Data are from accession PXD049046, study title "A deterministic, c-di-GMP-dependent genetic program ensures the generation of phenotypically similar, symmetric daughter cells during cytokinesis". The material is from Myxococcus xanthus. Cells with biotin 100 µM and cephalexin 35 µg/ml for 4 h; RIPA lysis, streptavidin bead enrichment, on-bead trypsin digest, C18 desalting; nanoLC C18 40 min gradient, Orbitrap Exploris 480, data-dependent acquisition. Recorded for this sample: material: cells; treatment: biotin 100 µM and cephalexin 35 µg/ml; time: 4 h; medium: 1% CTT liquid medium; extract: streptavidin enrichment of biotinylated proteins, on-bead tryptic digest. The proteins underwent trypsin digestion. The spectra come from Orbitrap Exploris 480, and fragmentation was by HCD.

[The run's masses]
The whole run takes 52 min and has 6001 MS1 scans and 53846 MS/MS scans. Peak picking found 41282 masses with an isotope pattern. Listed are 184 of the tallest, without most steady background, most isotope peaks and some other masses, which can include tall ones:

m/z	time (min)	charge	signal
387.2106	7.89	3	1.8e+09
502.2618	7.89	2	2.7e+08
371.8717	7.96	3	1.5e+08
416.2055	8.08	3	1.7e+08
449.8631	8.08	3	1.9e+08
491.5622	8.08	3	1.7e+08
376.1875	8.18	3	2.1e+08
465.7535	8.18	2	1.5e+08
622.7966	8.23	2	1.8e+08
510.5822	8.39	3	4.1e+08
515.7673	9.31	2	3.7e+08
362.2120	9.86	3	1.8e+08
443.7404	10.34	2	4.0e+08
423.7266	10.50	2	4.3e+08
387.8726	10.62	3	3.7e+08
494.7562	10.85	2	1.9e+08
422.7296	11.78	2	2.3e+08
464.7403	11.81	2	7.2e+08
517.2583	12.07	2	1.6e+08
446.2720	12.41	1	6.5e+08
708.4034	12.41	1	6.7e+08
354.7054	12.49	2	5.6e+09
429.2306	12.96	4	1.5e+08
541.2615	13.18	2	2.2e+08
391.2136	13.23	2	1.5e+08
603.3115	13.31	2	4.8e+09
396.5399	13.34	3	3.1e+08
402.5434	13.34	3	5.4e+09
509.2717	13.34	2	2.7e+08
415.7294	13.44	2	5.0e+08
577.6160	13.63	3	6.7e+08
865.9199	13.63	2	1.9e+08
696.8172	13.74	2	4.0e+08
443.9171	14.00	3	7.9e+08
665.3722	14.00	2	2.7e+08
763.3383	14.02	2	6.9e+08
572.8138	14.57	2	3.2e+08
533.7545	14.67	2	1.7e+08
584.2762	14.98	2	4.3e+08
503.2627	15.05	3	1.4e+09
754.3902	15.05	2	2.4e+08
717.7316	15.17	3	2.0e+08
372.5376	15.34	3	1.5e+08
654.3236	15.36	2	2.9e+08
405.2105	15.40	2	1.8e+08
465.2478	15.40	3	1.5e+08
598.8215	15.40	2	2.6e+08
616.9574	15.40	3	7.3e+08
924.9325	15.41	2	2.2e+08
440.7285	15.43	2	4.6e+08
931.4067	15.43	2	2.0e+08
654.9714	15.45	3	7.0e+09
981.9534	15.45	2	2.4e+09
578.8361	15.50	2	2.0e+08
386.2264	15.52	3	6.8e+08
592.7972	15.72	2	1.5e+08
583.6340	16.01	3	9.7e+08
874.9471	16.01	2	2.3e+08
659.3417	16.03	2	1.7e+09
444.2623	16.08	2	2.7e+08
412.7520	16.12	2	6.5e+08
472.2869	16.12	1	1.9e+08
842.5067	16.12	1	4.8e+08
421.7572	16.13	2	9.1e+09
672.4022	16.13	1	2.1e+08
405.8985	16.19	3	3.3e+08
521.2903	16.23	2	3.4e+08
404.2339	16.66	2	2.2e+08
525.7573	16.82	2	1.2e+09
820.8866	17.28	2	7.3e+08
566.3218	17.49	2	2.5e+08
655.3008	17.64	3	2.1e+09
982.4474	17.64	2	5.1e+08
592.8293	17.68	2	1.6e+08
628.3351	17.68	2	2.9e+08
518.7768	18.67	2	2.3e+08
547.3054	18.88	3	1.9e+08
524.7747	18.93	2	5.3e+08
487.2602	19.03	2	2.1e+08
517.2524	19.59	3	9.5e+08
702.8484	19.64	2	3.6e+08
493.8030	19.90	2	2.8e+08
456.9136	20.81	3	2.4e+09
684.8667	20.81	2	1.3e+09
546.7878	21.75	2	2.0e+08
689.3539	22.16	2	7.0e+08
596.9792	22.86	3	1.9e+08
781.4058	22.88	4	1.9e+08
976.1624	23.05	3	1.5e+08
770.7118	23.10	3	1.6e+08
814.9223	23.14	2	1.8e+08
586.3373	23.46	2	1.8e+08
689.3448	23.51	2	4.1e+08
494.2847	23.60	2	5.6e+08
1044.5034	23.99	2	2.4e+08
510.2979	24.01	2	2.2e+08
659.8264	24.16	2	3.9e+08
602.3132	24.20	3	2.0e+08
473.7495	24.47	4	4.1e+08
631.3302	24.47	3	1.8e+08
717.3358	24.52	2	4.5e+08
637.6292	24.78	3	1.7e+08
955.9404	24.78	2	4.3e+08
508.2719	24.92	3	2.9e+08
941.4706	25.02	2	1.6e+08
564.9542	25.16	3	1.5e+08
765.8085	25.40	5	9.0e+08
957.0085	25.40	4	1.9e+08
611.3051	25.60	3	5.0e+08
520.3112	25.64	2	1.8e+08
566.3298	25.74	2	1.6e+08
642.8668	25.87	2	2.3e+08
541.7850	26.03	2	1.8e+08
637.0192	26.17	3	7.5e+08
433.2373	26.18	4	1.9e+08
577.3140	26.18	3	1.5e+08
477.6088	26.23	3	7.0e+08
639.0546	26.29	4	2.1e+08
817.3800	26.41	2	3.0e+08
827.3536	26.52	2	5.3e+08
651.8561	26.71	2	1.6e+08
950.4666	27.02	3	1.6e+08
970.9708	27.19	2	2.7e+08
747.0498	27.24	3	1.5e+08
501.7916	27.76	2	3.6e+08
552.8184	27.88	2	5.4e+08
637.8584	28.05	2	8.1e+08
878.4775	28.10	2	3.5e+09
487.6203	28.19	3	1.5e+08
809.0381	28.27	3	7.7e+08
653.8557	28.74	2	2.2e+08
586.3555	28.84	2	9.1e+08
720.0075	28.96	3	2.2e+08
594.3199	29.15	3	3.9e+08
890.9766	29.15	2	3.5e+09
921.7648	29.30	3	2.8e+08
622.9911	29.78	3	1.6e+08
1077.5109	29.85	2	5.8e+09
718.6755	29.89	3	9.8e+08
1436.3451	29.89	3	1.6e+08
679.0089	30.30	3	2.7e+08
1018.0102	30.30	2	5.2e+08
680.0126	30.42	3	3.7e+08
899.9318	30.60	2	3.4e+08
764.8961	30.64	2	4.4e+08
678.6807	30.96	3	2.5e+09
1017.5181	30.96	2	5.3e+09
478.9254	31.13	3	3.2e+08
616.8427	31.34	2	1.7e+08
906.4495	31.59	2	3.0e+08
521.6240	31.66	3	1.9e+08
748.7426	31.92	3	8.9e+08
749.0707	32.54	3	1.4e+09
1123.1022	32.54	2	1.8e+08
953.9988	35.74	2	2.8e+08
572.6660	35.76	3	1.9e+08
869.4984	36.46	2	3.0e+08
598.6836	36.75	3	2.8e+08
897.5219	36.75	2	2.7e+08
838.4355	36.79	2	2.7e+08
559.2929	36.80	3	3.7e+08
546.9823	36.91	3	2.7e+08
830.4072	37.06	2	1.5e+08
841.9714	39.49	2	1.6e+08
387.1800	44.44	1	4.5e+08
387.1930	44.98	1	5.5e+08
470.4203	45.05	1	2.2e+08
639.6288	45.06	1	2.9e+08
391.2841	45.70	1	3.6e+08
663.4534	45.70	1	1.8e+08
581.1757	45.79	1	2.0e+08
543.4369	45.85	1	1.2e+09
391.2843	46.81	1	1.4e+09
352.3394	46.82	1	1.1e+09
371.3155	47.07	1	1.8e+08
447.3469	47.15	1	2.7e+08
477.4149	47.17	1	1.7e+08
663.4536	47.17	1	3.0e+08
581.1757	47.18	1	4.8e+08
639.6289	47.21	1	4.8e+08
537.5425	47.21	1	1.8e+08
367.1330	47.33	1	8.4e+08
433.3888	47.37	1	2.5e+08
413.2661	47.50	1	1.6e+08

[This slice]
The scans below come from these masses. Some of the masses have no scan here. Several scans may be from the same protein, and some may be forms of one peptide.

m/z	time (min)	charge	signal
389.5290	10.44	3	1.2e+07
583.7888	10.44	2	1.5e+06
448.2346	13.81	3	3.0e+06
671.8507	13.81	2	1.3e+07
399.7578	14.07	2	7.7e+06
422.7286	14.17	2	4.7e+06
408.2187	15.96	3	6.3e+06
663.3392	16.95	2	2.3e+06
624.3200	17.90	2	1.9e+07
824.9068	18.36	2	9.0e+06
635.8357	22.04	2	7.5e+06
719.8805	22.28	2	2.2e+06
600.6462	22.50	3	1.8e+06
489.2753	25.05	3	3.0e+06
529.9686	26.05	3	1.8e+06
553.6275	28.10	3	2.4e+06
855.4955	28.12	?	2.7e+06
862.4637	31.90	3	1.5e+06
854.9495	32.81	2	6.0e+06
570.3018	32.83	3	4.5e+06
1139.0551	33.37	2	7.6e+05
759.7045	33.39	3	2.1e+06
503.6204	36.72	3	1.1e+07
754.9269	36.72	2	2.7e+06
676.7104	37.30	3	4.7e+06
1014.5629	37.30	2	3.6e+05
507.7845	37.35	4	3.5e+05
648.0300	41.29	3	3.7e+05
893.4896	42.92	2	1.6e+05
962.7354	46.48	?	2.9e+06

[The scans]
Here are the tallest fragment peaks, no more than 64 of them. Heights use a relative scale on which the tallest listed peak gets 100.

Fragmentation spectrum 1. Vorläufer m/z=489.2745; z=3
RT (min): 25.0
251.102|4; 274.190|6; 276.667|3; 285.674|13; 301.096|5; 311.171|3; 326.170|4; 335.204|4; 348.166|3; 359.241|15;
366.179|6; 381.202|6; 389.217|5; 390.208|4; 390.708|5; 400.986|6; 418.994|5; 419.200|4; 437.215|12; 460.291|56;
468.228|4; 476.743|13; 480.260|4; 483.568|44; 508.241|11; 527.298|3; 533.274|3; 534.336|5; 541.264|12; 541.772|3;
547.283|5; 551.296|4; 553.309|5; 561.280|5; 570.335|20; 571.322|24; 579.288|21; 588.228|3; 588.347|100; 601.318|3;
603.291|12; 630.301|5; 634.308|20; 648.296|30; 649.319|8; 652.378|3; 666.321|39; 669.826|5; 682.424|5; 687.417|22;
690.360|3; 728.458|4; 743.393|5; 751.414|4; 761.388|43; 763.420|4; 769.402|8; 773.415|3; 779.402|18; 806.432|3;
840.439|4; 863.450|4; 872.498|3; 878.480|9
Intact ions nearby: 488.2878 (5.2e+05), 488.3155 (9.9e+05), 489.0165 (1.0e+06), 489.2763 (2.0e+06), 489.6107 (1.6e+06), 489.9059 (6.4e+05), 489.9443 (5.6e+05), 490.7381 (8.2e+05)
Fragment ions: y5 588.35; y4 460.29; b8-H2O 761.39; b7 666.32; y5-NH3 571.32; y6 687.42; b6 579.29; y5-H2O 570.34; b8 779.40; y3 359.24; y5-H2O²⁺ 285.67; b4 437.22; b9 878.48; b3 366.18; b8-H2O²⁺ 381.20; b6-H2O 561.28; b8²⁺ 390.21; a8 751.41; b4-H2O 419.20; a6 551.30; y6-H2O²⁺ 335.20; b3-H2O 348.17
Peptide call: EVHAAASLVQTLAR (0.99)
Protein: Polyketide synthase type I (MXAN_4300, Q1D4E8)

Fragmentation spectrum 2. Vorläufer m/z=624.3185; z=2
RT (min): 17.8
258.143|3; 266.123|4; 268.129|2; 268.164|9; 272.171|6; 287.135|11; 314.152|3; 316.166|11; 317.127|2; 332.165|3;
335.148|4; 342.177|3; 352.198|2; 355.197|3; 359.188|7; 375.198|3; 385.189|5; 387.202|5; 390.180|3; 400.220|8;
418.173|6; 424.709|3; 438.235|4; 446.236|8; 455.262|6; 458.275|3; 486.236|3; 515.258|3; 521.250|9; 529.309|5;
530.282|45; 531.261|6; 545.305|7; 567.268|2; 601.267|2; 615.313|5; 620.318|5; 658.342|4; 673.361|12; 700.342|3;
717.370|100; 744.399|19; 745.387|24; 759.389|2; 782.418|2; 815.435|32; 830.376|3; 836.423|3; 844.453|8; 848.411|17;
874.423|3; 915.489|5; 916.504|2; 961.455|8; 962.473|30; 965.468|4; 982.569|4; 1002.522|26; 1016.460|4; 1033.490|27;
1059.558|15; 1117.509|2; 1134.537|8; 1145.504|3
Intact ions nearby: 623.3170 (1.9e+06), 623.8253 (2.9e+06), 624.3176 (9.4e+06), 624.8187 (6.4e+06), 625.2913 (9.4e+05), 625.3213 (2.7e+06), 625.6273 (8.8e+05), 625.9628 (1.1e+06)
Fragment ions: y6 717.37; y9 1033.49; y7 848.41; internal-TAN 287.14; b3-H2O 268.16; y4 521.25; y10 1134.54; b4 400.22; y6²⁺ 359.19; b5 531.26; internal-TANM 418.17; y5 620.32; parent-H2O²⁺ 615.31; y9-NH3 1016.46; y2 335.15; y6-NH3 700.34; y7²⁺ 424.71; internal-ANM 317.13; y10-NH3 1117.51
Peptide call: ITANMPVSVC[Carbamidomethyl]R (0.90)
Protein: Large ribosomal subunit assembly factor BipA (typA, Q1D6Z7)
Probably mixed in: STPFAAQVAAER (2+, m/z 624.32): y3 375.20; y4 446.24; y5 545.31; y6 673.36; y7 744.40; y8 815.44; y10 1059.56

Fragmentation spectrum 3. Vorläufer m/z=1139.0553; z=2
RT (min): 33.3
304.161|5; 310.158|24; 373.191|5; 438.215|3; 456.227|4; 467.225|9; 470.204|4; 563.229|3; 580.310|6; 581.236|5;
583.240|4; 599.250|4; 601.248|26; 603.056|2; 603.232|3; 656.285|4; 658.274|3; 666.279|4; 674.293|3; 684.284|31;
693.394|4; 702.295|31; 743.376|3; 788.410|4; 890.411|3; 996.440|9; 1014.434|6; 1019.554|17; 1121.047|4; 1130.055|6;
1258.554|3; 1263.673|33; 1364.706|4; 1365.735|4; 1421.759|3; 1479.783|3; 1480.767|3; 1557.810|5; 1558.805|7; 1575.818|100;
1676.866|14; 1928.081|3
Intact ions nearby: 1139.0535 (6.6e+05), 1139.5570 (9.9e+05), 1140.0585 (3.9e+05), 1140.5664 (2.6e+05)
Fragment ions: y14 1575.82; y10 1263.67; b4 702.30; b4-H2O 684.28; b3 601.25; y8 1019.55; y15 1676.87; y3 467.23; y14-NH3 1558.81; parent-H2O²⁺ 1130.06; b8 1014.43; y4 580.31; y14-H2O 1557.81; y2 304.16; y5 693.39; internal-K[Biotin]T 456.23; b3-H2O 583.24; y14²⁺ 788.41; internal-DK[Biotin] 470.20; internal-K[Biotin]T-H2O 438.22; b10 1258.55
Peptide call: MDK[Biotin]TPGGTPFPTQLLYER (0.90)
Protein: O-methyltransferase family protein (MXAN_2296, Q1DA06)

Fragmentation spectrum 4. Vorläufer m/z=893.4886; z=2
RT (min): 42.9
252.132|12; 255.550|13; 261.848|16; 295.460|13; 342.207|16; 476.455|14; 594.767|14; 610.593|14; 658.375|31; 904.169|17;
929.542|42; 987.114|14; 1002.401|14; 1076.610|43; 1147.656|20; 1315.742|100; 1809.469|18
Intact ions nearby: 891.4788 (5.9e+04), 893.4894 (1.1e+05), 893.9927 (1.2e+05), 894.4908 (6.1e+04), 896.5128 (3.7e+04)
Fragment ions: y13 1315.74; y10 1076.61; y9 929.54; y13²⁺ 658.38; y11 1147.66; b3 342.21
Peptide call: IDIEPAAFGALVTELAR (0.90)
Protein: Polyketide synthase type I (MXAN_4300, Q1D4E8)

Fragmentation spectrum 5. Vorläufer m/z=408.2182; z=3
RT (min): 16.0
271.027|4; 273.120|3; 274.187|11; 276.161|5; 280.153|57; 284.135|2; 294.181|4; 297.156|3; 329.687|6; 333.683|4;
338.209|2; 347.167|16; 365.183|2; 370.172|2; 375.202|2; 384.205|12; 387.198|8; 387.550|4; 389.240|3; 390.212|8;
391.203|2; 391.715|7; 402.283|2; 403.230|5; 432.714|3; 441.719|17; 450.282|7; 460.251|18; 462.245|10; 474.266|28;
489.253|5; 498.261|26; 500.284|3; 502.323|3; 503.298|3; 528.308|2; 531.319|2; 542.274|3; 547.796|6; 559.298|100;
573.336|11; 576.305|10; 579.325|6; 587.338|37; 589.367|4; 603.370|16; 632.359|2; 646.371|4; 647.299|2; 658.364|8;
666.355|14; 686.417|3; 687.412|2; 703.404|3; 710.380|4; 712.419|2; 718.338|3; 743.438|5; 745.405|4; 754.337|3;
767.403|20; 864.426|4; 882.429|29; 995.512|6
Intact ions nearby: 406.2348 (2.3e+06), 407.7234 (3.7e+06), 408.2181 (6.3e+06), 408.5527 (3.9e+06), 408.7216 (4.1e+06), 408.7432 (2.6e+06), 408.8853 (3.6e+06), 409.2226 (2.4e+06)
Fragment ions: y7 882.43; y8²⁺ 498.26; y6 767.40; y7²⁺ 441.72; y5 666.36; y6²⁺ 384.21; y10²⁺ 576.31; y3 450.28; y8 995.51; y4 579.33; y9²⁺ 547.80; y8-H2O²⁺ 489.25; y5²⁺ 333.68; y7-H2O 864.43; y7-H2O²⁺ 432.71; y6-H2O²⁺ 375.20
Peptide call: AGVIDTSEFRK (0.99)
Protein: Elongation factor P (efp, Q1D0B7)

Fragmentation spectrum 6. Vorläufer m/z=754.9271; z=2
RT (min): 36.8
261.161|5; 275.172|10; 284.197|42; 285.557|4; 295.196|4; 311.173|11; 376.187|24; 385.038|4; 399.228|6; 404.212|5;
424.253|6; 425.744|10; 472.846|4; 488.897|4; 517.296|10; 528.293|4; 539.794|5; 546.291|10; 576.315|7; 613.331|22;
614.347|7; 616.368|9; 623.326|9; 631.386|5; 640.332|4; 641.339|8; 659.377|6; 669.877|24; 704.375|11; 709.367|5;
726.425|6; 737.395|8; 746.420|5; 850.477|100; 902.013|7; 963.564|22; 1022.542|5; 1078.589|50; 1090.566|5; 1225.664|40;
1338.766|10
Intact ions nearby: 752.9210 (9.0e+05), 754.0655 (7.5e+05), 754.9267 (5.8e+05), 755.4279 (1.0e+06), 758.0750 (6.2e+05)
Fragment ions: y8 850.48; y10 1078.59; b3 284.20; y11 1225.66; internal-LFD 376.19; y12²⁺ 669.88; y11²⁺ 613.33; y9 963.56; y5 517.30; y3 275.17; y8²⁺ 425.74; b5 546.29; y6 616.37; internal-PHVLE 576.32; b6 659.38; y13²⁺ 726.43; y4 404.21; a6 631.39; y10²⁺ 539.79; parent-NH3²⁺ 746.42; internal-LF 261.16
Peptide call: GILFDLPHVLEGAK (0.99)
Protein: O-methyltransferase family protein (MXAN_2296, Q1DA06)

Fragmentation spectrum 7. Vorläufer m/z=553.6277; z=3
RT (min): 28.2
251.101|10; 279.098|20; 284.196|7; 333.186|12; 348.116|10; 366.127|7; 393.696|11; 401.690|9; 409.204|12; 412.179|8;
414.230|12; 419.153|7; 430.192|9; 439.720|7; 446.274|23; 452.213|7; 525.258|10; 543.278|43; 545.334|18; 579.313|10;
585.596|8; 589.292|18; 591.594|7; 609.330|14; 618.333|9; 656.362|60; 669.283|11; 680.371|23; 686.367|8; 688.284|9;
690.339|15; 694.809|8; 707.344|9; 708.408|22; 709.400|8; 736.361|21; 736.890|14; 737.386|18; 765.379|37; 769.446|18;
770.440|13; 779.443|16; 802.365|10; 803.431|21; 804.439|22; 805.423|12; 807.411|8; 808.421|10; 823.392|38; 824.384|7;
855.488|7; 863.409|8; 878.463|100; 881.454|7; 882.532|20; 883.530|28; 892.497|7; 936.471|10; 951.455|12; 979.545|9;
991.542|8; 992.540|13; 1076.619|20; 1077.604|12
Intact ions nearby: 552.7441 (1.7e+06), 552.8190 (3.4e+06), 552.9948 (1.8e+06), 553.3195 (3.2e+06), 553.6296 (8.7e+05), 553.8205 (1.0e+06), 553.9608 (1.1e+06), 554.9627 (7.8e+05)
Fragment ions: y6 680.37; y10 1076.62; y14²⁺ iso1 737.39; y7 779.44; y5 609.33; y14²⁺ 736.89; y9 979.55; y13²⁺ 686.37
Peptide call: WTASHPSIVASSLFR (0.90)
Protein: Polyketide synthase type I (MXAN_4300, Q1D4E8)
Probably mixed in: GLLSFGDEIR (2+, m/z 553.80): b3 284.20; y5 589.29; b7 690.34; y6 736.36; y7 823.39; y8 936.47

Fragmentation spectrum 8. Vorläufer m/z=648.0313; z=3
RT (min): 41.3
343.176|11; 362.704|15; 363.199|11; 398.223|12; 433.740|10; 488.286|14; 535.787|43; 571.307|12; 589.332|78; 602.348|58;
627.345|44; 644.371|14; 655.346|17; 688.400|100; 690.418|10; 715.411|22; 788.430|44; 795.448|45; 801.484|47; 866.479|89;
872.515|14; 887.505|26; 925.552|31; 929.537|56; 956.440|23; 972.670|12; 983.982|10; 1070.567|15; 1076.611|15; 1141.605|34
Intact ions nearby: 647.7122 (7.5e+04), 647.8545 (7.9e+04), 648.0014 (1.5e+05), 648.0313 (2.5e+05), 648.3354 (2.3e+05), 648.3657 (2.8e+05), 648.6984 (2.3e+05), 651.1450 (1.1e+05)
Fragment ions: y6 688.40; b8 866.48; y5 589.33; y9 929.54; y7 801.48; b7 795.45; b5 627.35; b10²⁺ 535.79; b11 1141.61; b6²⁺ 362.70; y10 1076.61; b10 1070.57; y4 488.29; y8 872.52; b7²⁺ 398.22; b11²⁺ 571.31; b8²⁺ 433.74
Peptide call: RIDIEPAAFGALVTELAR (0.99)
Protein: Polyketide synthase type I (MXAN_4300, Q1D4E8)
Probably mixed in: DLQQAVDDAVVWGVLDAK (3+, m/z 648.00): y6 602.35; b6 655.35; y7 788.43; y8 887.51; b9 956.44

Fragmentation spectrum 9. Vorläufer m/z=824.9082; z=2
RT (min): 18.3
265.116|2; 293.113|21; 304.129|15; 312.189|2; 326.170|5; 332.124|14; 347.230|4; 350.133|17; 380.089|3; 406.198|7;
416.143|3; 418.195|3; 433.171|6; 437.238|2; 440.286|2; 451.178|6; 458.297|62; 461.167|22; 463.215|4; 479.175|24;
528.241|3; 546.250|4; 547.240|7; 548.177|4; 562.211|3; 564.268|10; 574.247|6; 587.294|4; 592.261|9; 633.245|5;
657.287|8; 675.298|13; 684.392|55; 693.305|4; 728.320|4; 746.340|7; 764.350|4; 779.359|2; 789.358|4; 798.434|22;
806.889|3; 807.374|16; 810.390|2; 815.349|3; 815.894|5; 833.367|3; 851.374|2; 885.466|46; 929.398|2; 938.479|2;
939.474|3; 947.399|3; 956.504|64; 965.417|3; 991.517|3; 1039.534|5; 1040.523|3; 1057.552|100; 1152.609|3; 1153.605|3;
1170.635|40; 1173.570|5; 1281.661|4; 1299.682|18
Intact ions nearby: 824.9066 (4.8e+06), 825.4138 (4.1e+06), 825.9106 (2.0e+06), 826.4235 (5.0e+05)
Fragment ions: y10 1057.55; y9 956.50; y4 458.30; y6 684.39; y8 885.47; y11 1170.64; b4 479.18; b4-H2O 461.17; y7 798.43; internal-YE 293.11; y12 1299.68; b3 350.13; b3-H2O 332.12; b6-H2O 675.30; a5 564.27; b5 592.26; b7-H2O 746.34; internal-YEL 406.20; b5-H2O 574.25; a4 451.18; parent-H2O²⁺ 815.89; y10-H2O 1039.53; b7 764.35; internal-GYEL 463.22; b6 693.31; y12-H2O 1281.66; y11-NH3 1153.61; y10-NH3 1040.52; y9-NH3 939.47; b8-H2O 833.37; b9 965.42; internal-PIT 312.19; b8 851.37; internal-YE-CO 265.12; internal-PEPI 437.24; y4-H2O 440.29
Peptide call: EGYELTASNPEPITK (0.99)
Protein: Large ribosomal subunit assembly factor BipA (typA, Q1D6Z7)

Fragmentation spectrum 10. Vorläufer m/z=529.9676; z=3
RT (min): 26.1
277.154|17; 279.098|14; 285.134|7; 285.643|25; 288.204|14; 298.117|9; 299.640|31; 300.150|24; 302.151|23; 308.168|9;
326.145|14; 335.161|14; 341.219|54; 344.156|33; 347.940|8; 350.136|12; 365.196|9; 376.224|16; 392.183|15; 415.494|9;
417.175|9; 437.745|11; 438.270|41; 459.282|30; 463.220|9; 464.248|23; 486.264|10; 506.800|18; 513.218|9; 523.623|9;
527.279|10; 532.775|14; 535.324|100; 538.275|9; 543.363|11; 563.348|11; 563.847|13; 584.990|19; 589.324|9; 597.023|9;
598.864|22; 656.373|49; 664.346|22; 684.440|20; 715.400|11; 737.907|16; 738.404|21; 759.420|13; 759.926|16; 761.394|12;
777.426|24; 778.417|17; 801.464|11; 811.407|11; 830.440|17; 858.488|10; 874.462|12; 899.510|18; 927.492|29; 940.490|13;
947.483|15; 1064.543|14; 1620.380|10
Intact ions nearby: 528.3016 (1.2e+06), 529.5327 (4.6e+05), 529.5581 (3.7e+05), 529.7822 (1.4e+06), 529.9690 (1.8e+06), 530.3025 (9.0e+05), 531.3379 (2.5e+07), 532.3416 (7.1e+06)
Fragment ions: y5 535.32; y3 341.22; y12²⁺ 656.37; y4 438.27; y11²⁺ 598.86; y13²⁺ iso1 738.40; y8 899.51; y9²⁺ 506.80; b2 277.15; y13²⁺ 737.91; b3 392.18; y10²⁺ iso1 563.85; b8 940.49; internal-YDA 350.14; y10²⁺ 563.35; b4 463.22; internal-INH 365.20
Peptide call: LYDAIINHIPPPPK (0.99)
Protein: Large ribosomal subunit assembly factor BipA (typA, Q1D6Z7)

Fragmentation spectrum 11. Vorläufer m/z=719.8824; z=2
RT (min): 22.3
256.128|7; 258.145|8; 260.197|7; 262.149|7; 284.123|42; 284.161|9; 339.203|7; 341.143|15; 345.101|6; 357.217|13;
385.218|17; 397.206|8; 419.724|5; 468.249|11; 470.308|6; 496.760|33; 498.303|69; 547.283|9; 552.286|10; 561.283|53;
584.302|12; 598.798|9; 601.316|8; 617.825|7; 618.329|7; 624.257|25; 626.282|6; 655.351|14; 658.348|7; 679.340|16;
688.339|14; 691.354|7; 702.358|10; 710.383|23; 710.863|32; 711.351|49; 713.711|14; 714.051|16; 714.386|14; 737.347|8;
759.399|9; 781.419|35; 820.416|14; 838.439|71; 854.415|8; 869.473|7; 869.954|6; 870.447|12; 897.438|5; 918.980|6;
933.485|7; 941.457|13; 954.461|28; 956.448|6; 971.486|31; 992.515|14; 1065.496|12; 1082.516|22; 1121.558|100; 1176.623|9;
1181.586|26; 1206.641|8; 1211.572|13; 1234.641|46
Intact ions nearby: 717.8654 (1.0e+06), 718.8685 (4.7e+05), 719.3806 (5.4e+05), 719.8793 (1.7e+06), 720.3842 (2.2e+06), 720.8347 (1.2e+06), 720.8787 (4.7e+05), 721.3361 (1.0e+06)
Fragment ions: b11 1121.56; b8 838.44; b4 498.30; b11²⁺ 561.28; b12 1234.64; internal-PDA 284.12; b7 781.42; b10²⁺ 496.76; b6 710.38; b3 385.22; internal-PDAG 341.14; b10 992.52; y10 941.46; b9²⁺ 468.25; internal-IPDA 397.21; y6 601.32; a12 1206.64; b12²⁺ iso1 618.33; b12²⁺ 617.83; a4 470.31; b8²⁺ 419.72
Peptide call: RVEIPDAGPGEIVS (0.99)
Protein: Large ribosomal subunit assembly factor BipA (typA, Q1D6Z7)

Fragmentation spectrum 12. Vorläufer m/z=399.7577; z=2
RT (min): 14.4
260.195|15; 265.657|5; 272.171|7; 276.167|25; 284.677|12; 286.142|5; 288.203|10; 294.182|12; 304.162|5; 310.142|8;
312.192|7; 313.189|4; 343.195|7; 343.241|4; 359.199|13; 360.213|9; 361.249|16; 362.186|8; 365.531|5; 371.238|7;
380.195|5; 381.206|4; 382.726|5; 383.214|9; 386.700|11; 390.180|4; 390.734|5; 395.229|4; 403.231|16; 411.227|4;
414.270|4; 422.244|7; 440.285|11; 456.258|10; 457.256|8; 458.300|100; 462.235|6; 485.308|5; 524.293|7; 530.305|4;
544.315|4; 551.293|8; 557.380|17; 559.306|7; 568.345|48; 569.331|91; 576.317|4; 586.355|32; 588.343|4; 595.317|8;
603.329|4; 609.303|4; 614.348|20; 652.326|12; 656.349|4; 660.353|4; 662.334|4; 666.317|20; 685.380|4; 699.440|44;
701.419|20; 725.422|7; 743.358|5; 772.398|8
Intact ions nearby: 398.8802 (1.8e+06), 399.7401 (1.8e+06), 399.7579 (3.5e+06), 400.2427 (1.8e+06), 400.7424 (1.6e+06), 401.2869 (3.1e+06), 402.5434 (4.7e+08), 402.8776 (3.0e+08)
Fragment ions: y4 458.30; y5-NH3 569.33; y5-H2O 568.35; y6 699.44; y5 586.36; y3 361.25; y2 260.20; internal-PTL-H2O 294.18; y5-H2O²⁺ 284.68; y4-H2O 440.29; internal-PTL 312.19; y3-H2O 343.24
Peptide call: VLQPTLK (0.98)
Protein: Elongation factor P (efp, Q1D0B7)

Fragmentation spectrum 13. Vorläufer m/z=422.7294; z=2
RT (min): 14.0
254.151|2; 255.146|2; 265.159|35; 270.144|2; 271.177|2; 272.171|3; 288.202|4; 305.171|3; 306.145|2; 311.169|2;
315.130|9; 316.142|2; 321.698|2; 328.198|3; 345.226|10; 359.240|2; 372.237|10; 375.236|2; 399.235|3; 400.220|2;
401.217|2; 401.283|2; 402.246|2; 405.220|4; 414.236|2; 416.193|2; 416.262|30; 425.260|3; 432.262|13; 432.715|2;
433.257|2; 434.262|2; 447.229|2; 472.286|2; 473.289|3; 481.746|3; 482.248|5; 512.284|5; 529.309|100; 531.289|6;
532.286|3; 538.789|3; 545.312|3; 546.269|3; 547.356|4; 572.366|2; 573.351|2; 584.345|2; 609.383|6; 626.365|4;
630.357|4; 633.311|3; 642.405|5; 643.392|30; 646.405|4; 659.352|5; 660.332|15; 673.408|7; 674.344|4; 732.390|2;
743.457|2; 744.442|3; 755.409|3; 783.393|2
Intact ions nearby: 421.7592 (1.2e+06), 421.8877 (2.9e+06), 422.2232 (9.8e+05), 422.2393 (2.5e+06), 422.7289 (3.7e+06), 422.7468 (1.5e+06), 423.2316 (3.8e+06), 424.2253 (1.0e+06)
Fragment ions: y5 529.31; y5²⁺ 265.16; y4 432.26; y5-NH3 512.28; y6 642.41; y2 288.20; y6²⁺ 321.70; y2-NH3 271.18; y3 375.24
Peptide call: SDIPGSLR (0.98)
Protein: O-methyltransferase family protein (MXAN_2296, Q1DA06)

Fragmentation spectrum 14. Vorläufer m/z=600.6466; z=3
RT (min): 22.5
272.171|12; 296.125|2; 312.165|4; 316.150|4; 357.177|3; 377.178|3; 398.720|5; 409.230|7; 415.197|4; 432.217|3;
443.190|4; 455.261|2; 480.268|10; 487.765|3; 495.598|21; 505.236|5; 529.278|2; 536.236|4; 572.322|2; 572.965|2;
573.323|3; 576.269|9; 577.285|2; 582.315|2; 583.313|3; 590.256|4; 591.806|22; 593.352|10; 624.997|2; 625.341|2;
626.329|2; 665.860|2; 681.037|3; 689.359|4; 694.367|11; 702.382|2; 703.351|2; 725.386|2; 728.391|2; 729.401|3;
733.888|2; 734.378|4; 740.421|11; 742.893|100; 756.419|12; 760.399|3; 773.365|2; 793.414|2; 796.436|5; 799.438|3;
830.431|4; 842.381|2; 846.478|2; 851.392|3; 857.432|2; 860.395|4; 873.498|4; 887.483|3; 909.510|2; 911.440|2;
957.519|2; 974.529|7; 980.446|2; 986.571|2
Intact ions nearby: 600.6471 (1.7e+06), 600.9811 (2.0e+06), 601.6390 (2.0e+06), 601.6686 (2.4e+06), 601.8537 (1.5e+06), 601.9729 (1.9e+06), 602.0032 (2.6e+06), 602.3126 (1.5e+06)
Fragment ions: y14²⁺ 742.89; y14³⁺ 495.60; y13²⁺ 694.37; y5 576.27; y4 505.24; b3 316.15; y14-NH3²⁺ 734.38; y6 689.36; y7 760.40; y15²⁺ 799.44; y3 377.18; y12²⁺ 665.86; internal-PGSLRD 626.33; y14-H2O²⁺ 733.89
Peptide call: SDIPGSLRDVAIAQSDR (0.99)
Protein: O-methyltransferase family protein (MXAN_2296, Q1DA06)
Probably mixed in: EPSFFLAHPR (2+, m/z 600.81): y2 272.17; y3 409.23; y4 480.27; y5 593.35; y6 740.42; y7 887.48

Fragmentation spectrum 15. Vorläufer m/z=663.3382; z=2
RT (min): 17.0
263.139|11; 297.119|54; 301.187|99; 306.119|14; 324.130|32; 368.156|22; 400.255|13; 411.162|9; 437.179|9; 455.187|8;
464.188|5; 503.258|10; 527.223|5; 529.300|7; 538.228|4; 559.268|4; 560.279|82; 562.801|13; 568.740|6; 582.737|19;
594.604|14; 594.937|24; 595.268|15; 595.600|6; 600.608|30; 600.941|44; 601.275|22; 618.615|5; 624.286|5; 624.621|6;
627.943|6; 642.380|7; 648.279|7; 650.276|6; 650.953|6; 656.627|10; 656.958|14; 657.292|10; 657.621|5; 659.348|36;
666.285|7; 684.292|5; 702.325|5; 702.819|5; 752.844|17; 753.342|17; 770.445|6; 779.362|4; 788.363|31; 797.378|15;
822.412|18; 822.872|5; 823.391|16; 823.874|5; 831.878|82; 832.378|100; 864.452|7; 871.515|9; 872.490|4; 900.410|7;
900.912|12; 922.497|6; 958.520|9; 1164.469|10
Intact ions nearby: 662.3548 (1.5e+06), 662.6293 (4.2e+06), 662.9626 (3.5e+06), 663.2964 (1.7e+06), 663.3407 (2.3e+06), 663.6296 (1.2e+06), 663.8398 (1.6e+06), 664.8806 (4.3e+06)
Fragment ions: y3 301.19; b3 297.12; b4 368.16; b8 797.38; y4 400.26; y9 958.52; b5-H2O 437.18; b5 455.19; b7-H2O 666.29; y5 529.30; y6 642.38; y7 770.45; b7 684.29; b6-H2O 538.23; b8-H2O 779.36
Peptide call: [Gln->pyro-Glu]-QGQASTQLEVPGK (0.99)
Protein: Large ribosomal subunit assembly factor BipA (typA, Q1D6Z7)

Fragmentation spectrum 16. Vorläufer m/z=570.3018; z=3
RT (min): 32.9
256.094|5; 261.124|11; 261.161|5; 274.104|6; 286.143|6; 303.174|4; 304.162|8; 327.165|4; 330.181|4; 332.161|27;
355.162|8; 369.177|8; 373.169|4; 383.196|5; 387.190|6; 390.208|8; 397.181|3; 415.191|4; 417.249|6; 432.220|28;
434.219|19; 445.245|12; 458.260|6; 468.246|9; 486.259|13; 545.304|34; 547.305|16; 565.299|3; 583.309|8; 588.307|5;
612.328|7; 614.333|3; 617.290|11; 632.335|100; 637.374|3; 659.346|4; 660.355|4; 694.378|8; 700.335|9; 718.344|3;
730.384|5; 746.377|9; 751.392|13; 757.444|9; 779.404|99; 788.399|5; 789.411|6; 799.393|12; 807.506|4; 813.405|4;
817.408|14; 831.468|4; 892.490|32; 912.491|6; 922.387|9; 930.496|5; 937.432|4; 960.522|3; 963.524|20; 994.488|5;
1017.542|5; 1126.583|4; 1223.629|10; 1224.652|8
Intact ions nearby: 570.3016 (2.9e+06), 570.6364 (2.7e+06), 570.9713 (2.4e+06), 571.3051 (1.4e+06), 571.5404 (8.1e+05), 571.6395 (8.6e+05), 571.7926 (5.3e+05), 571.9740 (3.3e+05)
Fragment ions: y5 632.34; y6 779.40; y4 545.30; y7 892.49; y3 432.22; internal-PYA 332.16; y8 963.52; b8 817.41; b5 486.26; b8-H2O 799.39; internal-PYAL 445.25; internal-PY 261.12; y10 1223.63; b7 746.38; b5-H2O 468.25; b6 583.31; b4-H2O 369.18; y2 304.16; y6²⁺ 390.21; y10²⁺ 612.33; internal-GDT 274.10; b9-H2O 912.49; y14-H2O²⁺ 789.41; a5 458.26; b4 387.19; b3 286.14; b9 930.50; internal-GDT-H2O 256.09; internal-LF 261.16; y3-NH3 415.19; y9 1126.58; y5-H2O 614.33; b6-H2O 565.30
Peptide call: LGDTVPYALFSIQER (0.99)
Protein: Large ribosomal subunit assembly factor BipA (typA, Q1D6Z7)
Probably mixed in: KLGTGLFGGEGFIMQR (3+, m/z 570.97): y3 434.22; y4 547.31; y6 751.39; b9 831.47; b10 960.52; b11 1017.54

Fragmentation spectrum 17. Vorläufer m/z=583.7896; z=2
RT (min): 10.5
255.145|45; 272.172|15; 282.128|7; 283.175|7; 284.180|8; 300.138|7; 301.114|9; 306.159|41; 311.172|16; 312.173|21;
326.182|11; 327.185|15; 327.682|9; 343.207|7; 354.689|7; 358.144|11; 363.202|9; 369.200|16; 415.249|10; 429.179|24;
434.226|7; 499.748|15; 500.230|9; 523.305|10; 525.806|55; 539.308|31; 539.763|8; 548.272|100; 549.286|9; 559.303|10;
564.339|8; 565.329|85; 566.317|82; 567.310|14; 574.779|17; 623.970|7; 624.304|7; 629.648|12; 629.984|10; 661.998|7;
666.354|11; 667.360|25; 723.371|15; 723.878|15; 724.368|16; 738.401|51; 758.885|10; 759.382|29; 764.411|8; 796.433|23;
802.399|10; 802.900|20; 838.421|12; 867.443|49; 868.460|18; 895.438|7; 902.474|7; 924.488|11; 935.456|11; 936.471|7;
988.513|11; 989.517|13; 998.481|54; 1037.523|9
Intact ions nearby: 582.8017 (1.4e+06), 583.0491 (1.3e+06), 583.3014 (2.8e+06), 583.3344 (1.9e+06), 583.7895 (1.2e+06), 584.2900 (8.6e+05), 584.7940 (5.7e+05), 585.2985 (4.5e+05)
Fragment ions: y10²⁺ 548.27; y9 998.48; y7 738.40; y8 867.44; y5 539.31; y6 667.36; b4 429.18; parent-H2O²⁺ 574.78; y3 369.20; y9²⁺ 499.75; internal-PME 358.14; b9 935.46; y10-NH3²⁺ 539.76; b3 300.14; y8²⁺ 434.23; b3-H2O 282.13
Peptide call: APMEAQGLHGR (0.99)
Protein: O-methyltransferase family protein (MXAN_2296, Q1DA06)

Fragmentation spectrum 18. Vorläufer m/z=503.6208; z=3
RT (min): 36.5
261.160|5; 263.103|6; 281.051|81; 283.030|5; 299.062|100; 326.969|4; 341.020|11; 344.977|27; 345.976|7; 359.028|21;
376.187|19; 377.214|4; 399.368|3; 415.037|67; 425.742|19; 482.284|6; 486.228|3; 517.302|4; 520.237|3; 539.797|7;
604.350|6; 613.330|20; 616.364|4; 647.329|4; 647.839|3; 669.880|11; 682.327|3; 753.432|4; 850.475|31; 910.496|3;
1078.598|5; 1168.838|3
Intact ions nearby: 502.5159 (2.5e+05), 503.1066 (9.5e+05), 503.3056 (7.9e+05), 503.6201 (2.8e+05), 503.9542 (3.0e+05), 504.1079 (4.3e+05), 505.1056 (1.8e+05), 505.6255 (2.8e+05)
Same neutral mass as scan 6, in a different charge state and at about the same time. Recurring here: that scan's y5, y6, y8, y8²⁺, y10, y10²⁺, y11²⁺ and y12²⁺.
Fragment ions: y8 850.48; y11²⁺ 613.33; y8²⁺ 425.74; internal-LFD 376.19; y12²⁺ 669.88; y10²⁺ 539.80; y9²⁺ 482.28; y10 1078.60; y7²⁺ 377.21; y5 517.30; y7 753.43; y6 616.36
Peptide call: GILFDLPHVLEGAK (0.99)
Protein: O-methyltransferase family protein (MXAN_2296, Q1DA06)

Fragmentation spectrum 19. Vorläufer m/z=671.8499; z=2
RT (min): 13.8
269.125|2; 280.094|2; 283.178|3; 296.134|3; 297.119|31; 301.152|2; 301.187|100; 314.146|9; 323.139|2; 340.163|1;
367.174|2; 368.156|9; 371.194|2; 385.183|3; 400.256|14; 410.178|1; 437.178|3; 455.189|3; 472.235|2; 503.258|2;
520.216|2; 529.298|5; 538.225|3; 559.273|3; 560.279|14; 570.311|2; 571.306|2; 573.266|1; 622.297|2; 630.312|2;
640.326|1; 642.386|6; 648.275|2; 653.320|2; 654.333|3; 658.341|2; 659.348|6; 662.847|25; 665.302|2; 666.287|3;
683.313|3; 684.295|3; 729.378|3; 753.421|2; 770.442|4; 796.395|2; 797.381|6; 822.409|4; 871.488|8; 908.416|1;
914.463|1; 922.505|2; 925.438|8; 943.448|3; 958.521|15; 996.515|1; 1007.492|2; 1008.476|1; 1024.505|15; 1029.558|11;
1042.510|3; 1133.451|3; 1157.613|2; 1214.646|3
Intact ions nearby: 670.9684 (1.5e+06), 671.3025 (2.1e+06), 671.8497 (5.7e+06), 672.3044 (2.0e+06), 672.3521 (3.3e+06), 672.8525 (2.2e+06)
Relative to scan 15, this peptide measures about 17.02 Da heavier. The peaks in common include scan 15's y3, y4, y5, y6, y7 and y9. Moved by the same mass: scan 15's b3 to 314.15, b4 to 385.18.
Fragment ions: y3 301.19; b3-NH3 297.12; parent-H2O²⁺ 662.85; y9 958.52; b10-H2O 1024.51; y4 400.26; y10 1029.56; b4-NH3 368.16; b3 314.15; b9-H2O 925.44; y8 871.49; b8-NH3 797.38; y6 642.39; y5 529.30; y7 770.44; b7-H2O 683.31; b5-NH3 455.19; b3-H2O 296.13; b10 1042.51; y3-H2O 283.18; y12 1214.65; b9 943.45; b7-NH3 684.30; b4 385.18; y11 1157.61; b4-H2O 367.17; y11-H2O²⁺ 570.31; b8-H2O 796.40; y7-NH3 753.42; internal-QLE 371.19; b6 573.27
Peptide call: QGQASTQLEVPGK (0.99)
Protein: Large ribosomal subunit assembly factor BipA (typA, Q1D6Z7)

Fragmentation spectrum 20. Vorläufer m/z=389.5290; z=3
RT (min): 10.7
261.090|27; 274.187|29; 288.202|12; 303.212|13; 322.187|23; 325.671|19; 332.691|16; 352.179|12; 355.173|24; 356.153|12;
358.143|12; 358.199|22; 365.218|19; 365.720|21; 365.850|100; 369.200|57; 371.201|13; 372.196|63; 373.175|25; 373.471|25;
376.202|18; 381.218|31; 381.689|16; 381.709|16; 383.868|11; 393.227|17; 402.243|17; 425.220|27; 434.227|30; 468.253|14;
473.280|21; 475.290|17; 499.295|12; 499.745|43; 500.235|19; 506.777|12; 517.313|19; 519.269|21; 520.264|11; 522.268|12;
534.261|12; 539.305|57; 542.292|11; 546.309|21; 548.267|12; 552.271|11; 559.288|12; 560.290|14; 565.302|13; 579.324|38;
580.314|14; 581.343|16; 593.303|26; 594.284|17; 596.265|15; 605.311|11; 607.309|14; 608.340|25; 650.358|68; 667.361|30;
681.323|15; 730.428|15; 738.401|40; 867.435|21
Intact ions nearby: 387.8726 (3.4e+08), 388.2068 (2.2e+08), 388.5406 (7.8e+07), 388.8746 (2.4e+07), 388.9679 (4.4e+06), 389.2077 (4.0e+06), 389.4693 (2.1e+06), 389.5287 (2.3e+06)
The same neutral mass as scan 17, at another charge and at about the same time. The peaks in common include scan 17's y3, y5, y6, y7, y8, y8²⁺, y9²⁺ and y10²⁺.
Fragment ions: y10³⁺ 365.85; y5 539.31; y3 369.20; y9²⁺ 499.75; y7 738.40; y6 667.36; y8²⁺ 434.23; y8-H2O²⁺ 425.22; y8 867.44; y6-NH3²⁺ 325.67; y3-NH3 352.18; internal-PME 358.14; y10²⁺ 548.27
Peptide call: APMEAQGLHGR (0.99)
Protein: O-methyltransferase family protein (MXAN_2296, Q1DA06)

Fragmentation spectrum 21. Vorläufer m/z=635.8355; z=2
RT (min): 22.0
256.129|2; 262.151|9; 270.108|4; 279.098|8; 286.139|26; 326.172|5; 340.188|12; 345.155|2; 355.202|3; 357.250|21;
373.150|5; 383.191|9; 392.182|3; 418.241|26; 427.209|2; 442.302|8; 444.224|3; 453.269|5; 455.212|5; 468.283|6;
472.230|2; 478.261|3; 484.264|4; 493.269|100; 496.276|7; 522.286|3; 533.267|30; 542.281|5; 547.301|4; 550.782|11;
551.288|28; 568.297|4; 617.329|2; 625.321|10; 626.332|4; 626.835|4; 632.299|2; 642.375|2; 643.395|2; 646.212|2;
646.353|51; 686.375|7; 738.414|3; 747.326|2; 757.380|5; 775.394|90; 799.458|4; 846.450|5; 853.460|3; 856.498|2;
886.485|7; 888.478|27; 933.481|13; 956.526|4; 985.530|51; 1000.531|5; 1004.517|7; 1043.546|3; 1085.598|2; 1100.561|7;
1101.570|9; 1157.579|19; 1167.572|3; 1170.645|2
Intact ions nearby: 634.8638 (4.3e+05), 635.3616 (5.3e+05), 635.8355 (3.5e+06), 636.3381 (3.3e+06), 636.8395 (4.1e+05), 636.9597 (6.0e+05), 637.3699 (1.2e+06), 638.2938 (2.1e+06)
Fragment ions: y9²⁺ 493.27; y7 775.39; y9 985.53; y6 646.35; y5 533.27; y8 888.48; y4 418.24; b3 286.14; y11 1157.58; internal-PIE 340.19; y10²⁺ 550.78; b6 625.32; b4 383.19; y2 262.15; y10 iso1 1101.57; b5 496.28; y10 1100.56; a5 468.28; y7-H2O 757.38; internal-DPI 326.17; internal-DPIE 455.21; internal-PIEL 453.27; internal-GDP 270.11; y9-H2O²⁺ 484.26; internal-PIELD 568.30; parent-H2O²⁺ 626.84; b5-H2O 478.26
Peptide call: LGDPIELDGVSR (0.99)
Protein: Polyketide synthase type I (MXAN_4300, Q1D4E8)

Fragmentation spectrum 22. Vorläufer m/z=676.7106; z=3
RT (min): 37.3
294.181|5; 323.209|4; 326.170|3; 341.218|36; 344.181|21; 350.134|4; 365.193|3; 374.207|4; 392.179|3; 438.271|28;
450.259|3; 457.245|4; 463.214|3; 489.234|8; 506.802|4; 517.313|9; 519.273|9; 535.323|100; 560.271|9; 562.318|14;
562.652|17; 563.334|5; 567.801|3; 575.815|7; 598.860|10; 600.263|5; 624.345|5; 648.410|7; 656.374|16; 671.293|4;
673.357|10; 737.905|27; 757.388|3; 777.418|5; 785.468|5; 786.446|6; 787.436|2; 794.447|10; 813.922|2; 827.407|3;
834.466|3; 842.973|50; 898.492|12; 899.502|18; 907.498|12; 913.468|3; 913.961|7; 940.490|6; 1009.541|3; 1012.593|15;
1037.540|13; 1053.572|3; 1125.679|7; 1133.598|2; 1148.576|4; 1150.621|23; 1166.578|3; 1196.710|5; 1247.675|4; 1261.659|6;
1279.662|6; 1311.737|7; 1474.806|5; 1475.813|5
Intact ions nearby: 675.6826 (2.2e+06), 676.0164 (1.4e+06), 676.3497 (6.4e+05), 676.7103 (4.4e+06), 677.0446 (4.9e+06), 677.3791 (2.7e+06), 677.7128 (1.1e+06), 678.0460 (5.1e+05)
Relative to scan 10, this peptide measures about 440.23 Da heavier. Shared peaks include that scan's y3, y4, y5, y8, y9²⁺, y11²⁺, y12²⁺ and y13²⁺.
Fragment ions: y5 535.32; y15²⁺ 842.97; y3 341.22; y4 438.27; y13²⁺ 737.91; b3 344.18; y8 899.50; y15³⁺ iso1 562.65; y12²⁺ 656.37; y9 1012.59; y15³⁺ 562.32; y16-H2O²⁺ 898.49; y16²⁺ 907.50; y14²⁺ 794.45; internal-PLYDAI 673.36; y11²⁺ 598.86; internal-PLYDA 560.27; internal-PLYD 489.23; y10 1125.68; y6 648.41; y12 1311.74; y13 iso1 1475.81; y13 1474.81; y11 1196.71; y7 785.47; internal-PLY 374.21; internal-YDA 350.13; y3-H2O 323.21; y9²⁺ 506.80; b3-H2O 326.17; internal-LYD 392.18; y15-NH3²⁺ 834.47; y8²⁺ 450.26; internal-INH 365.19
Peptide call: TLEPLYDAIINHIPPPPK (0.99)
Protein: Large ribosomal subunit assembly factor BipA (typA, Q1D6Z7)

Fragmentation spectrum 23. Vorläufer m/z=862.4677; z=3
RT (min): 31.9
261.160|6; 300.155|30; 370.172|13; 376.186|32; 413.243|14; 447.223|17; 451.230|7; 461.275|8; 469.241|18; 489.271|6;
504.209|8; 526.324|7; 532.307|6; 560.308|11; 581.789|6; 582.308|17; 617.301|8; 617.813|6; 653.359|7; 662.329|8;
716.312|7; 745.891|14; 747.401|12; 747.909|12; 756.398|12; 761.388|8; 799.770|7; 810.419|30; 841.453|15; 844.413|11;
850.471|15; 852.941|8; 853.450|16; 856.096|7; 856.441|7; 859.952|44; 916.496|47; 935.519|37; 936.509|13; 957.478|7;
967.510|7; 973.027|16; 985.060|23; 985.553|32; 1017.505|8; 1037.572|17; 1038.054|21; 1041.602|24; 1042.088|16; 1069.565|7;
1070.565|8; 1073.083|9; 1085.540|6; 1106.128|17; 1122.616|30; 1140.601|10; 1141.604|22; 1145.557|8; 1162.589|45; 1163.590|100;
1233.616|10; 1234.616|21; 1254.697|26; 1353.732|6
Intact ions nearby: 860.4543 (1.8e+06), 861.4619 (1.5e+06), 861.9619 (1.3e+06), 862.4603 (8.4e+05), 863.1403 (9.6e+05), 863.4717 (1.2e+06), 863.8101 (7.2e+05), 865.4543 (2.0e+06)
Fragment ions: y17²⁺ 935.52; y18²⁺ iso1 985.55; b10-NH3 1122.62; y19²⁺ 1041.60; y18²⁺ 985.06; y20²⁺ 1106.13; y15-H2O²⁺ 841.45; y15²⁺ 850.47; b4 504.21; b5 617.30
Peptide call: TSWELVGIRPTQAGTC[Carbamidomethyl]IIEAVKR (0.60)
Protein: O-methyltransferase family protein (MXAN_2296, Q1DA06), if the peptide is right

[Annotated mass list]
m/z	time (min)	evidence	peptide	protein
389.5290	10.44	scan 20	APMEAQGLHGR	O-methyltransferase family protein (Q1DA06)
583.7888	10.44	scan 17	APMEAQGLHGR	O-methyltransferase family protein (Q1DA06)
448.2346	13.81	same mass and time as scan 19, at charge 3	QGQASTQLEVPGK	typA
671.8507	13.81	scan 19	QGQASTQLEVPGK	typA
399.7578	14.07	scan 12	VLQPTLK	efp
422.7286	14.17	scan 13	SDIPGSLR	O-methyltransferase family protein (Q1DA06)
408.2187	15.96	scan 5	AGVIDTSEFRK	efp
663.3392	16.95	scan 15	[Gln->pyro-Glu]-QGQASTQLEVPGK	typA
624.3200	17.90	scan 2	ITANMPVSVC[Carbamidomethyl]R	typA
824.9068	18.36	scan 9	EGYELTASNPEPITK	typA
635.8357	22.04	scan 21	LGDPIELDGVSR	Polyketide synthase type I (Q1D4E8)
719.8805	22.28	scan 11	RVEIPDAGPGEIVS	typA
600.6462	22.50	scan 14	SDIPGSLRDVAIAQSDR	O-methyltransferase family protein (Q1DA06)
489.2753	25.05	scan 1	EVHAAASLVQTLAR	Polyketide synthase type I (Q1D4E8)
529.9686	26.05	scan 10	LYDAIINHIPPPPK	typA
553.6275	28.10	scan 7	WTASHPSIVASSLFR	Polyketide synthase type I (Q1D4E8)
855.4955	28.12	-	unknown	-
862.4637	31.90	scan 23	TSWELVGIRPTQAGTC[Carbamidomethyl]IIEAVKR (uncertain)	O-methyltransferase family protein (Q1DA06), if the peptide is right
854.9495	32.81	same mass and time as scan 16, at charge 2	LGDTVPYALFSIQER	typA
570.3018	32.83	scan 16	LGDTVPYALFSIQER	typA
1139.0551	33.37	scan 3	MDK[Biotin]TPGGTPFPTQLLYER	O-methyltransferase family protein (Q1DA06)
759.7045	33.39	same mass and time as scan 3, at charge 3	MDK[Biotin]TPGGTPFPTQLLYER	O-methyltransferase family protein (Q1DA06)
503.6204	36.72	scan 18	GILFDLPHVLEGAK	O-methyltransferase family protein (Q1DA06)
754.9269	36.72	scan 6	GILFDLPHVLEGAK	O-methyltransferase family protein (Q1DA06)
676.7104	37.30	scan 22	TLEPLYDAIINHIPPPPK	typA
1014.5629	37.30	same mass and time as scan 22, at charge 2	TLEPLYDAIINHIPPPPK	typA
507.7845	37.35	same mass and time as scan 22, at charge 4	TLEPLYDAIINHIPPPPK	typA
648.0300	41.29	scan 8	RIDIEPAAFGALVTELAR	Polyketide synthase type I (Q1D4E8)
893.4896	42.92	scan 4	IDIEPAAFGALVTELAR	Polyketide synthase type I (Q1D4E8)
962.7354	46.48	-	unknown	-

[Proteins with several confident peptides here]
- Scans 1, 4, 7, 8 and 21: 5 peptides of Polyketide synthase type I (MXAN_4300, Q1D4E8). These scans cover residues 350-361, 928-941, 992-1009 and 1281-1295 of its 1422 residues.
- Scans 2, 9, 10, 11, 15, 16, 19 and 22: 7 peptides of Large ribosomal subunit assembly factor BipA (typA, Q1D6Z7). These scans cover residues 171-201, 233-243, 264-277, 378-392 and 494-508 of its 615 residues.
- Scans 3, 6, 13, 14, 17, 18 and 20: 5 peptides of O-methyltransferase family protein (MXAN_2296, Q1DA06). These scans cover residues 1-18, 93-109 and 201-225 of its 341 residues. Scan 23 may belong here too.
- Scans 5 and 12: 2 peptides of Elongation factor P (efp, Q1D0B7). These scans cover residues 2-12 and 52-58 of its 192 residues.